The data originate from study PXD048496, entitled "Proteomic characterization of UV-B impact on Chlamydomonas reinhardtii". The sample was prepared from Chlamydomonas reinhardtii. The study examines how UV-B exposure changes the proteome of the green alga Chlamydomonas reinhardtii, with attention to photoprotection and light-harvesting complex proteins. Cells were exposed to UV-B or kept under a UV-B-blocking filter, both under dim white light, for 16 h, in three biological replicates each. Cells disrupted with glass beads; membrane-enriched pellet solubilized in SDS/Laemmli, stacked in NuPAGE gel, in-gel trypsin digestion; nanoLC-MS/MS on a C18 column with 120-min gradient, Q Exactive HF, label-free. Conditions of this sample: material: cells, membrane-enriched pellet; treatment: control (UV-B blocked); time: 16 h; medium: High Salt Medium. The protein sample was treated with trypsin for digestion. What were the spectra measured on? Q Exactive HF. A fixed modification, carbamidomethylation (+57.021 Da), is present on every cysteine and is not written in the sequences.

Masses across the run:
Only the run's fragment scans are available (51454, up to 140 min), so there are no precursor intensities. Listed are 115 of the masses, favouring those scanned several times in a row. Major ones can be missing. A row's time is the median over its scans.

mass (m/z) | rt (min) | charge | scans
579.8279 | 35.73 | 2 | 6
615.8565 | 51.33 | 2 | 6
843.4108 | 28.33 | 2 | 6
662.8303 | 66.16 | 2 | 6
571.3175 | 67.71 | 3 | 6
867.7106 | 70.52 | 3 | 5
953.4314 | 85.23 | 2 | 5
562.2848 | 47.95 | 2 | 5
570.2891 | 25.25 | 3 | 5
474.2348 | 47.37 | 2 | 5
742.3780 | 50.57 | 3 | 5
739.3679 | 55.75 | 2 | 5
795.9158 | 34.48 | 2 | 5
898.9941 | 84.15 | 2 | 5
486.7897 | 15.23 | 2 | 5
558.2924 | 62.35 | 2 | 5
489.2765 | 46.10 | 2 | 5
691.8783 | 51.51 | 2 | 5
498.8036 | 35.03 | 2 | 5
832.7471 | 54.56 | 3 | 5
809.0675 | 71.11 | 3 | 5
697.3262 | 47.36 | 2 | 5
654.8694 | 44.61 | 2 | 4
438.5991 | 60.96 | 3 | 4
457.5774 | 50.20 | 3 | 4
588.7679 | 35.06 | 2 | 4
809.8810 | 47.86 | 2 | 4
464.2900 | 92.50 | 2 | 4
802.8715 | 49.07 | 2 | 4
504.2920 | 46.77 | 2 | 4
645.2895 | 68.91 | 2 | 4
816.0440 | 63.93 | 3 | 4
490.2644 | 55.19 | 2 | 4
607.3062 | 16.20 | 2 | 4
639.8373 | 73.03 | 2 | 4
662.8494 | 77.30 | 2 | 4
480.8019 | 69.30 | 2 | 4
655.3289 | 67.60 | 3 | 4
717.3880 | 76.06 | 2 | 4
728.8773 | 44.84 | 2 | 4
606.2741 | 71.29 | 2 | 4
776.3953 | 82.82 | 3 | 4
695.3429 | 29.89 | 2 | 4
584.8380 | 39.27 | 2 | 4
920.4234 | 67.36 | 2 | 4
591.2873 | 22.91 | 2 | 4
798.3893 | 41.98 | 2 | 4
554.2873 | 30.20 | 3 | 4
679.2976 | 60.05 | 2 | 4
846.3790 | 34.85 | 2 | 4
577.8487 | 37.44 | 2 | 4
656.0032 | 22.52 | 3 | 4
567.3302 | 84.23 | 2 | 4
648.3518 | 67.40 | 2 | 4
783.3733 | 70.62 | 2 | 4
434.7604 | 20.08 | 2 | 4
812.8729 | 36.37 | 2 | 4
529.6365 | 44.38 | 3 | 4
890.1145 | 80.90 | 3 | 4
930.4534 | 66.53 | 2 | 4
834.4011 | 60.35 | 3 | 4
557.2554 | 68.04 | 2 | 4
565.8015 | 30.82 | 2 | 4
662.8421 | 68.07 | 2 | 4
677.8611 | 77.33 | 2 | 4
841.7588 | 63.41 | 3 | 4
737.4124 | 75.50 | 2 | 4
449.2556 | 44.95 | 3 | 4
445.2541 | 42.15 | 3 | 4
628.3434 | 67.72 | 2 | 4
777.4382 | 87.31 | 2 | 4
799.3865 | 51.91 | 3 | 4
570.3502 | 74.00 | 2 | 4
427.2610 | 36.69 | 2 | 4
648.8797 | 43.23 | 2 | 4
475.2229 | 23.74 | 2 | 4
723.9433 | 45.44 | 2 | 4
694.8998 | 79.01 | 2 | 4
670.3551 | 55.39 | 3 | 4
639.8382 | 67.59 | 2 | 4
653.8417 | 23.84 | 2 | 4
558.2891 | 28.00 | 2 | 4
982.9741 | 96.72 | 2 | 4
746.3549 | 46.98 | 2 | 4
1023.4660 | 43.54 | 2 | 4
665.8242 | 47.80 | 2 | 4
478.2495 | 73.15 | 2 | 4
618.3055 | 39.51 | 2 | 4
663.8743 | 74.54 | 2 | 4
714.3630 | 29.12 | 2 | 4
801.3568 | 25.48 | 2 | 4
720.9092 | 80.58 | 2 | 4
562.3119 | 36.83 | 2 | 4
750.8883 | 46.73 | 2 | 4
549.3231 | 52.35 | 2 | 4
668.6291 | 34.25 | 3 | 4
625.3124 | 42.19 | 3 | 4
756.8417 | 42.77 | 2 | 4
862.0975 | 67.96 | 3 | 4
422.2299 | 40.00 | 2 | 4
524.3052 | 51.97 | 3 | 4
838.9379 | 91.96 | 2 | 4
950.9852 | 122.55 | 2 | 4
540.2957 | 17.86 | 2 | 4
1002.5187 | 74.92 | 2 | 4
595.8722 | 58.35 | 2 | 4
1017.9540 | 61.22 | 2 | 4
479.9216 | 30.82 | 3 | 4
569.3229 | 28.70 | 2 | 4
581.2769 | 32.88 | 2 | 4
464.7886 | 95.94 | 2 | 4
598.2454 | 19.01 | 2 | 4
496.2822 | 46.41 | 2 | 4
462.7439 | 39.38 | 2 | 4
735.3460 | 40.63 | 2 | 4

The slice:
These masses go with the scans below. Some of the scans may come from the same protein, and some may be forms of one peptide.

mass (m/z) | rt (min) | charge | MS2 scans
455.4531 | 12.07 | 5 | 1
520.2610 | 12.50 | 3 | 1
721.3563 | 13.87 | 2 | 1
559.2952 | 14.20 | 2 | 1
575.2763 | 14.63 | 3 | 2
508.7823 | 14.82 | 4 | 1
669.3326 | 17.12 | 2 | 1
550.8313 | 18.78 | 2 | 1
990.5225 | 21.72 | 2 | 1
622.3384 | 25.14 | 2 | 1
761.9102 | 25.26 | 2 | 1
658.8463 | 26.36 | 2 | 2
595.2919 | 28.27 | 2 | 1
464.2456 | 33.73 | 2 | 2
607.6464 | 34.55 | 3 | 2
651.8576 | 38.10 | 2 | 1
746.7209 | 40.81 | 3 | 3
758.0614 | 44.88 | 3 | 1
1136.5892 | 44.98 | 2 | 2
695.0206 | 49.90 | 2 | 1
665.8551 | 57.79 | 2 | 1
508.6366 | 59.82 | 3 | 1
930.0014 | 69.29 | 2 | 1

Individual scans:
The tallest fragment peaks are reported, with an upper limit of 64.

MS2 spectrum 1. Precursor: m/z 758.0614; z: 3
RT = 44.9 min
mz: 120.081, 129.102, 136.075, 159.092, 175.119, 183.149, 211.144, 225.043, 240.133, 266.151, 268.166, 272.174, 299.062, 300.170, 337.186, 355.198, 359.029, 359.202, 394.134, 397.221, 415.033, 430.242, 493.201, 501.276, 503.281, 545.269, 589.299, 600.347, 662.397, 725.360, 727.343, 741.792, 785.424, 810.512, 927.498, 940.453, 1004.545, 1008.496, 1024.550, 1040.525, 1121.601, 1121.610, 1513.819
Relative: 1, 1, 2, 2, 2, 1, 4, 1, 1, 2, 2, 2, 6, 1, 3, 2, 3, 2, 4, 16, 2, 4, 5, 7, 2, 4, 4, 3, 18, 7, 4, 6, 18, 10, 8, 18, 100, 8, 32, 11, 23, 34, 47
Assignments:
175.119 y1
359.202 y3
430.242 y4
501.276 y5
600.347 y6
785.424 y9
927.498 y11
1024.550 y12
1121.610 y13
545.269 b6-H2O
240.133 internal-PAA
266.151 internal-APP
268.166 internal-PGL
337.186 internal-APPA
355.198 internal-PGLS
589.299 internal-PGLSYA
136.075 Imm-Y
Best candidate: AGTVYAPGLSYAPPAAGGAVAAPSR - 90%

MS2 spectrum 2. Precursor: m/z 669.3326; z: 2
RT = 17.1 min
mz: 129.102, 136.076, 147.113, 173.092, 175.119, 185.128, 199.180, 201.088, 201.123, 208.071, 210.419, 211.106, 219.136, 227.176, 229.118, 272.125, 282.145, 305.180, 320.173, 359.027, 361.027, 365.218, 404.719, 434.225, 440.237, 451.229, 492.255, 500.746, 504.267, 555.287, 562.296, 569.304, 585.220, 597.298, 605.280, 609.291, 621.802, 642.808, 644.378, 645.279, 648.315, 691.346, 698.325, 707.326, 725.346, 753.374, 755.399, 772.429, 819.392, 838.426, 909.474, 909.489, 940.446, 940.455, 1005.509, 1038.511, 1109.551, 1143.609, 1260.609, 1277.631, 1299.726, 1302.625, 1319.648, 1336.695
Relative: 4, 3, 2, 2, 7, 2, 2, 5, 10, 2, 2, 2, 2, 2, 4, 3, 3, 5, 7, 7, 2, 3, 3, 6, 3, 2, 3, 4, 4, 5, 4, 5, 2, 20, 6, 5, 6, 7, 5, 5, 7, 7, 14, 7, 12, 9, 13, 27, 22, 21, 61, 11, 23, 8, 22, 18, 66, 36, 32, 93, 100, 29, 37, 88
Assignments:
147.113 y1
305.180 y3
434.225 y4
597.298 y5
725.346 y6
838.426 y7
909.474 y8
1038.511 y9
1109.551 y10
555.287 y10++
229.118 b2
129.102 y1-H2O
707.326 y6-H2O
211.106 b2-H2O
282.145 b3-H2O
201.123 a2
272.125 internal-AEA
136.076 Imm-Y
Best candidate: EVAEALQYESAK - 99%

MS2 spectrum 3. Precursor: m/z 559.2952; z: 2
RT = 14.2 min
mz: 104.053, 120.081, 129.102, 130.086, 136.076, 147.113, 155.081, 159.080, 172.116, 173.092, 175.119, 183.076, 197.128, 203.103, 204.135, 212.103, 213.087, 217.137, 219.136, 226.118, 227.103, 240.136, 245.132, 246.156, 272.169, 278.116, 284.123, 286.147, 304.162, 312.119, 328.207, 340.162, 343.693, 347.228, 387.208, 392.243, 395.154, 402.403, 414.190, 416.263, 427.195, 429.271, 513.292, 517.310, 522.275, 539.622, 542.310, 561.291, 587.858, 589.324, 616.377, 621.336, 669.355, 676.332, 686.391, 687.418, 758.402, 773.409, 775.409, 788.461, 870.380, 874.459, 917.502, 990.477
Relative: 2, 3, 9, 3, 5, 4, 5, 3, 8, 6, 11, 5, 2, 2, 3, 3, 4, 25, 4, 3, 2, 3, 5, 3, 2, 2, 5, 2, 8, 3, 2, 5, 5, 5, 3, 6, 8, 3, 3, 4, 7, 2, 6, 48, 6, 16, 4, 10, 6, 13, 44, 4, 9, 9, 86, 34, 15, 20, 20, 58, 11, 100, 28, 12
Assignments:
175.119 y1
416.263 y3
517.310 y4
616.377 y5
687.418 y6
788.461 y7
917.502 y8
183.076 b2-H2O
312.119 b3-H2O
173.092 a2
Best candidate: EAETAVTQLR - 99%

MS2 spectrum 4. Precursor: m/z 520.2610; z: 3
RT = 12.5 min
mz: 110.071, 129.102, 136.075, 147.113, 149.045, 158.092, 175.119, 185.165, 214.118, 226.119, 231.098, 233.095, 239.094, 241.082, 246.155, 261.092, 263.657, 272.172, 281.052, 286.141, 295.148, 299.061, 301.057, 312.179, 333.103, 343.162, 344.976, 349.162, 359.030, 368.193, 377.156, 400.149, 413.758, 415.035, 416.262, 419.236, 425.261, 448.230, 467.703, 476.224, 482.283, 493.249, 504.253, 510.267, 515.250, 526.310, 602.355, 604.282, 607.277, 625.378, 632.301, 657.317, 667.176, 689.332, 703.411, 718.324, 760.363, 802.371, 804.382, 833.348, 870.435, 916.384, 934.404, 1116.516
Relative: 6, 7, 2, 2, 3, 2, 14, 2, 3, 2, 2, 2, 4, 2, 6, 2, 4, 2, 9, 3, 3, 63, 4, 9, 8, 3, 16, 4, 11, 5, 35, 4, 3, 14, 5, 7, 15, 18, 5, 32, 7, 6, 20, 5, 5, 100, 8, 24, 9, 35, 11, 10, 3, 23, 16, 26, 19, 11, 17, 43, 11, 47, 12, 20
Assignments:
175.119 y1
312.179 y2
425.261 y3
526.310 y4
263.657 y4++
625.378 y5
377.156 b3
476.224 b4
604.282 b5
718.324 b6
833.348 b7
934.404 b8
467.703 b8++
158.092 y1-NH3
295.148 y2-NH3
916.384 b8-H2O
1116.516 b10-H2O
349.162 a3
448.230 a4
493.249 internal-QHVQ
110.071 Imm-H
Best candidate: [-17.0265]-QQHVQNDTVTLHR - 99%

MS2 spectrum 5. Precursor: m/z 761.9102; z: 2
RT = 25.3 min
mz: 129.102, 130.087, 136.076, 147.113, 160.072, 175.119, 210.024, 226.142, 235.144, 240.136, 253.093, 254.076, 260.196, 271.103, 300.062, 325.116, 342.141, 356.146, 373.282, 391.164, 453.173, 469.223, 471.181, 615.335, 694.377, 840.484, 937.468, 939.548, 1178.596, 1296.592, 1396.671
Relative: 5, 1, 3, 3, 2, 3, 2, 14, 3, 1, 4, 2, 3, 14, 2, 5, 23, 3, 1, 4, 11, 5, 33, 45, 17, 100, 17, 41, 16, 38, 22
Assignments:
147.113 y1
260.196 y2
615.335 y5
840.484 y7
939.548 y8
271.103 b2
342.141 b3
471.181 b4
129.102 y1-H2O
130.087 y1-NH3
253.093 b2-H2O
254.076 b2-NH3
325.116 b3-NH3
453.173 b4-H2O
356.146 internal-PEE
694.377 internal-PKPEEI
Best candidate: [+27.9949]-NQAEIVPKPEEIK - 85%

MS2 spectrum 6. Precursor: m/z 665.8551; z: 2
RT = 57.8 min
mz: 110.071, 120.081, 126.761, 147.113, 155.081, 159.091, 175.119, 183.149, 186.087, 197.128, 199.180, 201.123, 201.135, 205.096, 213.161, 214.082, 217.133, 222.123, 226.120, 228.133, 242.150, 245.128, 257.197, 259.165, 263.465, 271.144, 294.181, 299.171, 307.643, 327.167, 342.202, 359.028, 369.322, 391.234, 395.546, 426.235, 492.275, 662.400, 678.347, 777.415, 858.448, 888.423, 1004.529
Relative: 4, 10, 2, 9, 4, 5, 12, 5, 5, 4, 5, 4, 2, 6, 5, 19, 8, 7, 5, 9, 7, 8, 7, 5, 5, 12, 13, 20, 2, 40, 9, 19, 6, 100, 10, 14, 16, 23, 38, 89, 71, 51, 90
Assignments:
147.113 y1
294.181 y2
391.234 y3
678.347 y6
777.415 y7
214.082 b2
327.167 b3
426.235 b4
186.087 a2
299.171 a3
213.161 internal-IV
217.133 internal-PF-CO
228.133 internal-VQ
245.128 internal-PF
120.081 Imm-F
Best candidate: [+27.9949]-NAIVQVDATPFK - 90%

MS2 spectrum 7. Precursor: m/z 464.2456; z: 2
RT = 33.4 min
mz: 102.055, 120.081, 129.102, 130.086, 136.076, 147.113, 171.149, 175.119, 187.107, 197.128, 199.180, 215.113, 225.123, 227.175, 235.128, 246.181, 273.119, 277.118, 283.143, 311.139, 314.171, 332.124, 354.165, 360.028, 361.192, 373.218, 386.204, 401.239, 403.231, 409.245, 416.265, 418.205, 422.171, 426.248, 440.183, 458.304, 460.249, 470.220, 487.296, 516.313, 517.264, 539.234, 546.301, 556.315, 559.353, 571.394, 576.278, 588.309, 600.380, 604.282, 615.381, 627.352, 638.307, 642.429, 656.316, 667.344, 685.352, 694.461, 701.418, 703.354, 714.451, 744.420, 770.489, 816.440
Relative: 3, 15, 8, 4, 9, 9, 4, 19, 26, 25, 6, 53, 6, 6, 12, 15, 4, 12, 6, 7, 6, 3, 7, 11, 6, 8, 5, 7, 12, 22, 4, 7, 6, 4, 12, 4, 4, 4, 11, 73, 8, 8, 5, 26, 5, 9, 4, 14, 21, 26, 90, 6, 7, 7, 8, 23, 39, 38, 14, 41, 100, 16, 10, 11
Assignments:
147.113 y1
246.181 y2
409.245 y3
556.315 y4
685.352 y5
129.102 y1-H2O
130.086 y1-NH3
667.344 y5-H2O
225.123 b2-H2O
354.165 b3-H2O
102.055 a1
120.081 Imm-F
136.076 Imm-Y
Best candidate: ELEFYVK - 95%

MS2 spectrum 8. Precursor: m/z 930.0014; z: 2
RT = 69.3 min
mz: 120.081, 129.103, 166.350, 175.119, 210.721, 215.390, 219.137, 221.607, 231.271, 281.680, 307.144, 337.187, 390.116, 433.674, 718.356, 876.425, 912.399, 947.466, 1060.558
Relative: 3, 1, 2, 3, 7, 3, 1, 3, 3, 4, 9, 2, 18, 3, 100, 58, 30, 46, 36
Assignments:
307.144 y2
718.356 y6
876.425 y8
947.466 y9
129.103 y1-H2O
Best candidate: VSLGLETVLAGTPSNICK - 90%

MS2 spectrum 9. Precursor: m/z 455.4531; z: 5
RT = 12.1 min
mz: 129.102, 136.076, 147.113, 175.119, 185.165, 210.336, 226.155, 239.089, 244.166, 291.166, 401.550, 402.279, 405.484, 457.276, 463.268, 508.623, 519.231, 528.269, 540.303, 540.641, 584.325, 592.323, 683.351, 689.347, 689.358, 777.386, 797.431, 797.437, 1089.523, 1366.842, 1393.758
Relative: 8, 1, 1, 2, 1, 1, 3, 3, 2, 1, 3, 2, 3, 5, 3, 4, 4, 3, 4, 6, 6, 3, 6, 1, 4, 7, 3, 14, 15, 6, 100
Assignments:
175.119 y1
402.279 y3
797.437 y7
463.268 y8++
584.325 y10++
1393.758 y12
540.303 y14+++
226.155 internal-PK
540.641 y14+++ iso1
Best candidate: NQAEIVPKPEEIKGSNHVKR - 90%

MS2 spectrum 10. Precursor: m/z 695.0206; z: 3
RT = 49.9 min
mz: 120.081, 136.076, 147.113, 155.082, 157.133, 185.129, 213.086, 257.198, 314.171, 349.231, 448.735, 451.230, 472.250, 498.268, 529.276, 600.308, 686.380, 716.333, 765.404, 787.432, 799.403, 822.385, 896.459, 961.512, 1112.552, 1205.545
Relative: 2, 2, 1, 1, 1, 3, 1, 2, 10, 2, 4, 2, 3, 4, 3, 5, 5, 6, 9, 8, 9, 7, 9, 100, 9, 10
Assignments:
147.113 y1
472.250 y5
529.276 y6
600.308 y7
799.403 y10
896.459 y11
448.735 y11++
120.081 Imm-F
Best candidate: GFGAVEGAPPGVFPGAAAGPGGNK as its M+1 isotope - 90%

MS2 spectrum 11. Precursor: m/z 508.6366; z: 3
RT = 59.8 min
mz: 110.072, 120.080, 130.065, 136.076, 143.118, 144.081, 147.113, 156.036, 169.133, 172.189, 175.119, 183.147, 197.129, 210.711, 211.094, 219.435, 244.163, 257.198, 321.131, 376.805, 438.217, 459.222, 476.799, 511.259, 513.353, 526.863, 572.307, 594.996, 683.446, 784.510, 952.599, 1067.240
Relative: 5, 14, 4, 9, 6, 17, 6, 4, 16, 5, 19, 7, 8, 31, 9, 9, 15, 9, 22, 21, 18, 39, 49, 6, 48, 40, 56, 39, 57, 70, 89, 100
Assignments:
147.113 y1
244.163 y2
513.353 y4
683.446 y6
784.510 y7
952.599 y9
476.799 y9++
572.307 b5
183.147 a2
169.133 internal-PV-CO
197.129 internal-PV
459.222 internal-PVFD
120.080 Imm-F
Best candidate: LPVFDPATGLLRPK - 90%

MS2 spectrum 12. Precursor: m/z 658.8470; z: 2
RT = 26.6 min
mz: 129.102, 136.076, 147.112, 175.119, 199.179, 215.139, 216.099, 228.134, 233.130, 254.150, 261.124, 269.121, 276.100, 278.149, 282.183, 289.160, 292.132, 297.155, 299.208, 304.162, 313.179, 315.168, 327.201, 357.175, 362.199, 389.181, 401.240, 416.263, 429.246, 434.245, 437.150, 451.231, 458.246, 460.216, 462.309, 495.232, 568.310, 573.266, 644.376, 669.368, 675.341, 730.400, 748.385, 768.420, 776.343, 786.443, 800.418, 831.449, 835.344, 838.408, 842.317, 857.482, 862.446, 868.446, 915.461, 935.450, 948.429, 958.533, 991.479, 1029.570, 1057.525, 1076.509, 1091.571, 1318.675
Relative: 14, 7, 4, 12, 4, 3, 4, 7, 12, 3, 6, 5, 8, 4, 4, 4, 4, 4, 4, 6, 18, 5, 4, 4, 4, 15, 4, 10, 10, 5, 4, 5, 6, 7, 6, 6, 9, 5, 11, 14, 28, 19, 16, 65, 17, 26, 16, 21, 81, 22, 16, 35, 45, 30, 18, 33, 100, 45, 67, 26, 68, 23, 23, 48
Assignments:
175.119 y1
416.263 y3
644.376 y5
786.443 y7
857.482 y8
429.246 y8++
958.533 y9
1029.570 y10
216.099 b3
269.121 b4-H2O
Best candidate: AGSAATAAALDQLR as its M+1 isotope - 90%

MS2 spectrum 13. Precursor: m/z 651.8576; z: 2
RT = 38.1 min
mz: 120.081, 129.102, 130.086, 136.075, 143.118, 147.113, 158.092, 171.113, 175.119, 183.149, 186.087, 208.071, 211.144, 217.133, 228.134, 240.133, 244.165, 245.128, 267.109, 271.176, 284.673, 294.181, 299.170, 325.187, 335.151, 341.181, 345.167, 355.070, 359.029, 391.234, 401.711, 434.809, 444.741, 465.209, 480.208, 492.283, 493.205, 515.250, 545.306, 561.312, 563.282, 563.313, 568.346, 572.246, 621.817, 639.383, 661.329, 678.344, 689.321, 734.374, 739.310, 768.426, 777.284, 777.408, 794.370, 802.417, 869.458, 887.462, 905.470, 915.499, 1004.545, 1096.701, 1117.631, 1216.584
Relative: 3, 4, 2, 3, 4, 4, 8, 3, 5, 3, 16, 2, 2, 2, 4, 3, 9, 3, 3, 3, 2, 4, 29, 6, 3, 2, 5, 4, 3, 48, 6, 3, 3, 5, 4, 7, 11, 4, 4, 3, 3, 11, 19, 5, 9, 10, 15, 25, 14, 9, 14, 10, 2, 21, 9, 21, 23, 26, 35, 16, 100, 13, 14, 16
Against scan 6, the neutral mass is about 27.99 Da lighter. Shared peaks include that scan's y1, y2, y3, y6 and y7. Moved by the same mass: scan 6's b2 to 186.087, b3 to 299.170.
Assignments:
147.113 y1
294.181 y2
391.234 y3
492.283 y4
563.313 y5
678.344 y6
777.408 y7
905.470 y8
1004.545 y9
1117.631 y10
186.087 b2
299.170 b3
129.102 y1-H2O
130.086 y1-NH3
545.306 y5-H2O
887.462 y8-H2O
158.092 a2
271.176 a3
217.133 internal-PF-CO
228.134 internal-VQ
245.128 internal-PF
120.081 Imm-F
Best candidate: NAIVQVDATPFK - 99%

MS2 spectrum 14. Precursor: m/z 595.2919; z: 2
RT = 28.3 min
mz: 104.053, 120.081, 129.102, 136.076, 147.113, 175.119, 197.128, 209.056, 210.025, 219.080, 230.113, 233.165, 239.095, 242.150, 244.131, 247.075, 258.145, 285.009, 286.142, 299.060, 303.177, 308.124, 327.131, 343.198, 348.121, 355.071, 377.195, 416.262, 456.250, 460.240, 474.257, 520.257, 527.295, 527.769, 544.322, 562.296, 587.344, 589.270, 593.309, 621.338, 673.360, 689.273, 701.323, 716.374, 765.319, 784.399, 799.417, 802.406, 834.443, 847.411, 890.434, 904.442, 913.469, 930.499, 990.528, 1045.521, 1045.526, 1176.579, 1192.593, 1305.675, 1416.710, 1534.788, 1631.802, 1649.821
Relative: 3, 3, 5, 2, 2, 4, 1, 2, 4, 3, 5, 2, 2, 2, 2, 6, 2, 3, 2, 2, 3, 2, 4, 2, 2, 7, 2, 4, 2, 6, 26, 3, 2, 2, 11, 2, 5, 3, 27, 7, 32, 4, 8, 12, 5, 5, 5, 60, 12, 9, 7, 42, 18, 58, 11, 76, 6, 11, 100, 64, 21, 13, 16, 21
Assignments:
147.113 y1
474.257 y4
587.344 y5
716.374 y6
847.411 y7
904.442 y8
286.142 b3
129.102 y1-H2O
456.250 y4-H2O
258.145 a3
104.053 Imm-M
Best candidate: GDLGMEIPTEK - 90%

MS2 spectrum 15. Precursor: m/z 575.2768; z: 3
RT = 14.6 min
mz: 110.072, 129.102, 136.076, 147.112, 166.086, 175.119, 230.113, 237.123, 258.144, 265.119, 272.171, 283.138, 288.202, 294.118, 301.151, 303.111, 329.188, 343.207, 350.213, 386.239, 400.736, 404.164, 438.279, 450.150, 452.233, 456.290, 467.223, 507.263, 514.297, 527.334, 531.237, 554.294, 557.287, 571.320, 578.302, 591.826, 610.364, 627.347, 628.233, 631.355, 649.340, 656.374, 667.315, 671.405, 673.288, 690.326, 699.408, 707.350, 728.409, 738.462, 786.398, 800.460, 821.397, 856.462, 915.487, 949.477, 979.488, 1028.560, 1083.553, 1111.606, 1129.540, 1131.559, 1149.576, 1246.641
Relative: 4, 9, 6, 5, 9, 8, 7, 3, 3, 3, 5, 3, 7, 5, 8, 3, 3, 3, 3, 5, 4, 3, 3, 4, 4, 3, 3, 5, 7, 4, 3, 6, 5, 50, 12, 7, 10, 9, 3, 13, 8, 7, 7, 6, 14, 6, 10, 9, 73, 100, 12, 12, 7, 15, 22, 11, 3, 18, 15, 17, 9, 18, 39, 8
Assignments:
175.119 y1
288.202 y2
514.297 y4
571.320 y5
699.408 y6
350.213 y6++
800.460 y7
400.736 y7++
915.487 y8
1028.560 y9
1246.641 y11
554.294 y5-NH3
1111.606 y10-CH4SO
303.111 internal-CAA
450.150 internal-M[+15.9949]CAA
Best candidate: VM[+15.9949]CAAM[+15.9949]LDTKGPEIR - 99%

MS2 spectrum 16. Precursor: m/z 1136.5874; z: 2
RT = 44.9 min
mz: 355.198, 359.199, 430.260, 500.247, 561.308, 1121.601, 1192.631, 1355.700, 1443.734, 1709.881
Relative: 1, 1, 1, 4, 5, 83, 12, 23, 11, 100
Assignments:
359.199 y3
1121.601 y13
561.308 y13++
1192.631 y14
1355.700 y15
1709.881 y19
355.198 internal-PGLS
Best candidate: AGTVYAPGLSYAPPAAGGAVAAPSR - 60%

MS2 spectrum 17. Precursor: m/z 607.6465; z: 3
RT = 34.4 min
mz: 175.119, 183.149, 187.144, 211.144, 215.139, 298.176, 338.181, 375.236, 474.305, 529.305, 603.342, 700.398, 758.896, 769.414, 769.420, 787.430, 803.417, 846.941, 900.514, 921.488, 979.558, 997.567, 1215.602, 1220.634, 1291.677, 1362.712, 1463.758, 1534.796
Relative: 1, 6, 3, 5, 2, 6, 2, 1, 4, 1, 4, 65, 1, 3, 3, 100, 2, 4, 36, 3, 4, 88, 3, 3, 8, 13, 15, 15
Assignments:
175.119 y1
338.181 y2
921.488 y7
1220.634 y10
1291.677 y11
1362.712 y12
1463.758 y13
1534.796 y14
803.417 y15++
846.941 y16++
758.896 y14-H2O++
Best candidate: AGSAATAAALDQLRGEYR - 99%
Another precursor seems to contribute: LTPLSPEVISR/2 at m/z 606.35, with b2 215.139, y3 375.236, y4 474.305, y5 603.342, y6 700.398, y7 787.430, y8 900.514, y9 997.567

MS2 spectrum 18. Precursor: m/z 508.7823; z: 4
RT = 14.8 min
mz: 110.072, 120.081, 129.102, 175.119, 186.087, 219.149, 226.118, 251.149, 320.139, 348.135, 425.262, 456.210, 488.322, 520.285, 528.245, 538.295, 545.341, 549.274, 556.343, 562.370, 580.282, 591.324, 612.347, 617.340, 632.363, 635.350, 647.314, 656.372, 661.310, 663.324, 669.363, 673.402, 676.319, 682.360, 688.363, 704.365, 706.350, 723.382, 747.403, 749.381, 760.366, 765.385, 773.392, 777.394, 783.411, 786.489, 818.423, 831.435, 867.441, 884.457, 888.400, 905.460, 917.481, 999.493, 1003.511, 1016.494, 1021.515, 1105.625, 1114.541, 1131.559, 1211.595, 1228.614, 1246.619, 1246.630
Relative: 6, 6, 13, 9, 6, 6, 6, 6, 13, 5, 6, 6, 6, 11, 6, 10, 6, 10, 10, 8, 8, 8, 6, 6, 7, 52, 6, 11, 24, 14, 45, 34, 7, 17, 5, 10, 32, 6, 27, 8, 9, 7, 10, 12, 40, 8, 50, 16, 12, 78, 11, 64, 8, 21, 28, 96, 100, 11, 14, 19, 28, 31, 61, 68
Assignments:
175.119 y1
425.262 y3
682.360 y5
783.411 y6
884.457 y7
1021.515 y8
1246.630 y10
488.322 b4
545.341 b5
673.402 b6
786.489 b7
1003.511 y8-H2O
1131.559 y9-H2O
1228.614 y10-H2O
656.372 b6-NH3
186.087 internal-GQ
226.118 internal-PQ
251.149 internal-HI
110.072 Imm-H
120.081 Imm-F
Best candidate: KLFVGQIPQHTTEQHIR - 99%

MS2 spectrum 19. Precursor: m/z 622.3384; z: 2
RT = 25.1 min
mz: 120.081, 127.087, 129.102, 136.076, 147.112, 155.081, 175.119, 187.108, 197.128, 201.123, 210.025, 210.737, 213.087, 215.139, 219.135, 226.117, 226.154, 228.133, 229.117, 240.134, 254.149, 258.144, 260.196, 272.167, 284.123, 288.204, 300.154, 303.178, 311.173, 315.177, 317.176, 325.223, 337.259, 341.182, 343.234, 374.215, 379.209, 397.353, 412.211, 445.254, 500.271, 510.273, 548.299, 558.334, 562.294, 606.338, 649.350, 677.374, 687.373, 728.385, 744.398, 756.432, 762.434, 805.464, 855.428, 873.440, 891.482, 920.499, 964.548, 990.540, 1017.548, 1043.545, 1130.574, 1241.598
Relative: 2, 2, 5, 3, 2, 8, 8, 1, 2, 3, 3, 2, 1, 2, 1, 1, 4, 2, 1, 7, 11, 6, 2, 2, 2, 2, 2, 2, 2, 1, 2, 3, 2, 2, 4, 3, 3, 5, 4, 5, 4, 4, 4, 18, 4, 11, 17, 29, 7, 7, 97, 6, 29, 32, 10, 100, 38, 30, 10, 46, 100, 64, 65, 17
Assignments:
175.119 y1
303.178 y2
374.215 y3
445.254 y4
558.334 y5
687.373 y6
744.398 y7
873.440 y8
1043.545 y10
1130.574 y11
201.123 b2
258.144 b3
500.271 b5
855.428 y8-H2O
240.134 b3-H2O
300.154 internal-GLE
Best candidate: ISGLEGELAAQR - 99%

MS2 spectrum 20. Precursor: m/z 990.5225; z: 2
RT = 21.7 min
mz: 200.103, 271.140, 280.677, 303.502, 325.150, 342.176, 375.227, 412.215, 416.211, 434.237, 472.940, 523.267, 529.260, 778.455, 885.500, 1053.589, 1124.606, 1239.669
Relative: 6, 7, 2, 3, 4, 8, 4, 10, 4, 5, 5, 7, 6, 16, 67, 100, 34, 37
Assignments:
375.227 y3
885.500 y8
1053.589 y10
1239.669 y12
200.103 b2
271.140 b3
342.176 b4
325.150 b4-NH3
523.267 b6-H2O
Best candidate: AQAAAQTVDAPAPSVQVVEK - 90%

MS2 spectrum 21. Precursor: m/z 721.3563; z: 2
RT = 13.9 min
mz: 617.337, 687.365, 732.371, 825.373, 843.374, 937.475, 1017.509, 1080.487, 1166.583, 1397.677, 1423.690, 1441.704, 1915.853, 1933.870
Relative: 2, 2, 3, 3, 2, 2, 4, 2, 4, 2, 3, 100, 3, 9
Assignments:
617.337 y6
732.371 y7
1017.509 y9
825.373 b7
1441.704 precursor
Best candidate: [-17.0265]-QLAEERDAATQAR - 90%

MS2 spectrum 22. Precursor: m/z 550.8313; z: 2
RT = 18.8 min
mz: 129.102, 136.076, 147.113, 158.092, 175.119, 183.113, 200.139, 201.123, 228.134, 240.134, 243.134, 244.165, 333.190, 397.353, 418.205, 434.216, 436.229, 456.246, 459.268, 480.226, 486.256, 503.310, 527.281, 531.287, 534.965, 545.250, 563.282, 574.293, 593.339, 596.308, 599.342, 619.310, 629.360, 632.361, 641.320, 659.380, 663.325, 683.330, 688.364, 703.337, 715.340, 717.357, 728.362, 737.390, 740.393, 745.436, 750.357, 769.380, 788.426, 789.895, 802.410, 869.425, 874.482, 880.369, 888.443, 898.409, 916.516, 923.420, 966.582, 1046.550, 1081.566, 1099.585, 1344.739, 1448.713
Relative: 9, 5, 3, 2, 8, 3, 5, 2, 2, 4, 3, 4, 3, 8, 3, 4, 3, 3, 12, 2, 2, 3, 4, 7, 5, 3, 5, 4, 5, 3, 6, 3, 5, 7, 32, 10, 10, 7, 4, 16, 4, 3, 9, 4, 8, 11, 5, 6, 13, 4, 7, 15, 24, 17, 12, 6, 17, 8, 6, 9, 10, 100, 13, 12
Assignments:
147.113 y1
503.310 y4
632.361 y5
745.436 y6
874.482 y7
129.102 y1-H2O
Best candidate: LLELEKVEK - 90%

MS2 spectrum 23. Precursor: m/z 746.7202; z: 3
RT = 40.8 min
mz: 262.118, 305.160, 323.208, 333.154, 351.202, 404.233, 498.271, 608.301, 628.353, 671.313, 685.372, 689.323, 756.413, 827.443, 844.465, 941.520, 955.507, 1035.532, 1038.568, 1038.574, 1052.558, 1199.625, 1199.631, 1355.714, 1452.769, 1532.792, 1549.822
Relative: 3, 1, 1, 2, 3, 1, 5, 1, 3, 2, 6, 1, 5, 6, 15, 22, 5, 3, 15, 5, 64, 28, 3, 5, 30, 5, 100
Assignments:
628.353 y6
685.372 y7
756.413 y8
827.443 y9
955.507 y11
1052.558 y12
1199.625 y13
1355.714 y15
1452.769 y16
1549.822 y17
262.118 b3
333.154 b4
689.323 b8
1035.532 y12-NH3
1532.792 y17-NH3
671.313 b8-H2O
305.160 a4
351.202 internal-PPGV
498.271 internal-PPGVF
Best candidate: GFGAVEGAPPGVFPGAAAGPGGNKR - 99%

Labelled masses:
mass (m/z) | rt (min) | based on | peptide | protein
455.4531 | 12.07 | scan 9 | NQAEIVPKPEEIKGSNHVKR | 40S ribosomal protein S8 (A8HVQ1)
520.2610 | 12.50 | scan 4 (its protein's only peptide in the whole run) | [-17.0265]-QQHVQNDTVTLHR | Uncharacterized protein (A8J0C2) (rests on one peptide)
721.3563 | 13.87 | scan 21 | [-17.0265]-QLAEERDAATQAR | Uncharacterized protein (A0A2K3DPC8)
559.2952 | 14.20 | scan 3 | EAETAVTQLR | Uncharacterized protein (A0A2K3DPC8)
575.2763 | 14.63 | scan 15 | VM[+15.9949]CAAM[+15.9949]LDTKGPEIR | Pyruvate kinase (A8IVR6)
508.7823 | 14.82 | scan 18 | KLFVGQIPQHTTEQHIR | RRM domain-containing protein (A0A2K3DXG9)
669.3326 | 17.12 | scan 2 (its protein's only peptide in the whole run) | EVAEALQYESAK | EF-hand domain-containing protein (A0A2K3DRD3) (rests on one peptide)
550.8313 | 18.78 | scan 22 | LLELEKVEK | Uncharacterized protein (A0A2K3DPC8)
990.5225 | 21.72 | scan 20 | AQAAAQTVDAPAPSVQVVEK | Uncharacterized protein (A0A2K3DPC8)
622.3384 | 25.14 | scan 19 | ISGLEGELAAQR | Uncharacterized protein (A0A2K3DPC8)
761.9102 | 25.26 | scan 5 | [+27.9949]-NQAEIVPKPEEIK | 40S ribosomal protein S8 (A8HVQ1)
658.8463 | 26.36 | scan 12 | AGSAATAAALDQLR as its M+1 isotope | Uncharacterized protein (A0A2K3DPC8)
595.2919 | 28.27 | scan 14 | GDLGMEIPTEK | Pyruvate kinase (A8IVR6)
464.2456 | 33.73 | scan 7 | ELEFYVK | 40S ribosomal protein S8 (A8HVQ1)
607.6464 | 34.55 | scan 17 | AGSAATAAALDQLRGEYR | Uncharacterized protein (A0A2K3DPC8)
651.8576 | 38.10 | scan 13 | NAIVQVDATPFK | 40S ribosomal protein S8 (A8HVQ1)
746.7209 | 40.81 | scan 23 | GFGAVEGAPPGVFPGAAAGPGGNKR | RRM domain-containing protein (A0A2K3DXG9)
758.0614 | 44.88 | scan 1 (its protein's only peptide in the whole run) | AGTVYAPGLSYAPPAAGGAVAAPSR | Chloroplast Flu-like protein long form (Q64FN8) (rests on one peptide)
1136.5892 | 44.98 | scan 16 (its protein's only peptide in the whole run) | AGTVYAPGLSYAPPAAGGAVAAPSR (uncertain) | Chloroplast Flu-like protein long form (Q64FN8), if the peptide is right (rests on one peptide)
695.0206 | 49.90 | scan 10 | GFGAVEGAPPGVFPGAAAGPGGNK as its M+1 isotope | RRM domain-containing protein (A0A2K3DXG9)
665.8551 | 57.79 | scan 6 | [+27.9949]-NAIVQVDATPFK | 40S ribosomal protein S8 (A8HVQ1)
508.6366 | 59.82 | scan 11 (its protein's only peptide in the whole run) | LPVFDPATGLLRPK | UDP-N-acetylglucosamine--dolichyl-phosphate N-acetylglucosaminephosphotransferase (A0A2K3CTN1) (rests on one peptide)
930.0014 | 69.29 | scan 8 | VSLGLETVLAGTPSNICK | Pyruvate kinase (A8IVR6)

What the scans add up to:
- Scans 3, 12, 17, 19, 20, 21 and 22: 7 peptides of Uncharacterized protein (CHLRE_06g278255v5, A0A2K3DPC8). These scans cover residues 168-187, 340-348, 540-552, 644-661, 755-766 and 867-876 of its 1033 residues.
- Scans 5, 6, 7, 9 and 13: 4 peptides of 40S ribosomal protein S8 (CHLRE_06g272800v5, A8HVQ1). These scans cover residues 100-111, 126-145 and 192-198 of its 208 residues.
- Scans 8, 14 and 15: 3 peptides of Pyruvate kinase (CHLRE_12g533550v5, A8IVR6). These scans cover residues 2-19, 75-89 and 263-273 of its 508 residues.
- Scans 10, 18 and 23: 3 peptides of RRM domain-containing protein (CHLRE_03g177200v5, A0A2K3DXG9). These scans cover residues 106-122 and 194-218 of its 436 residues.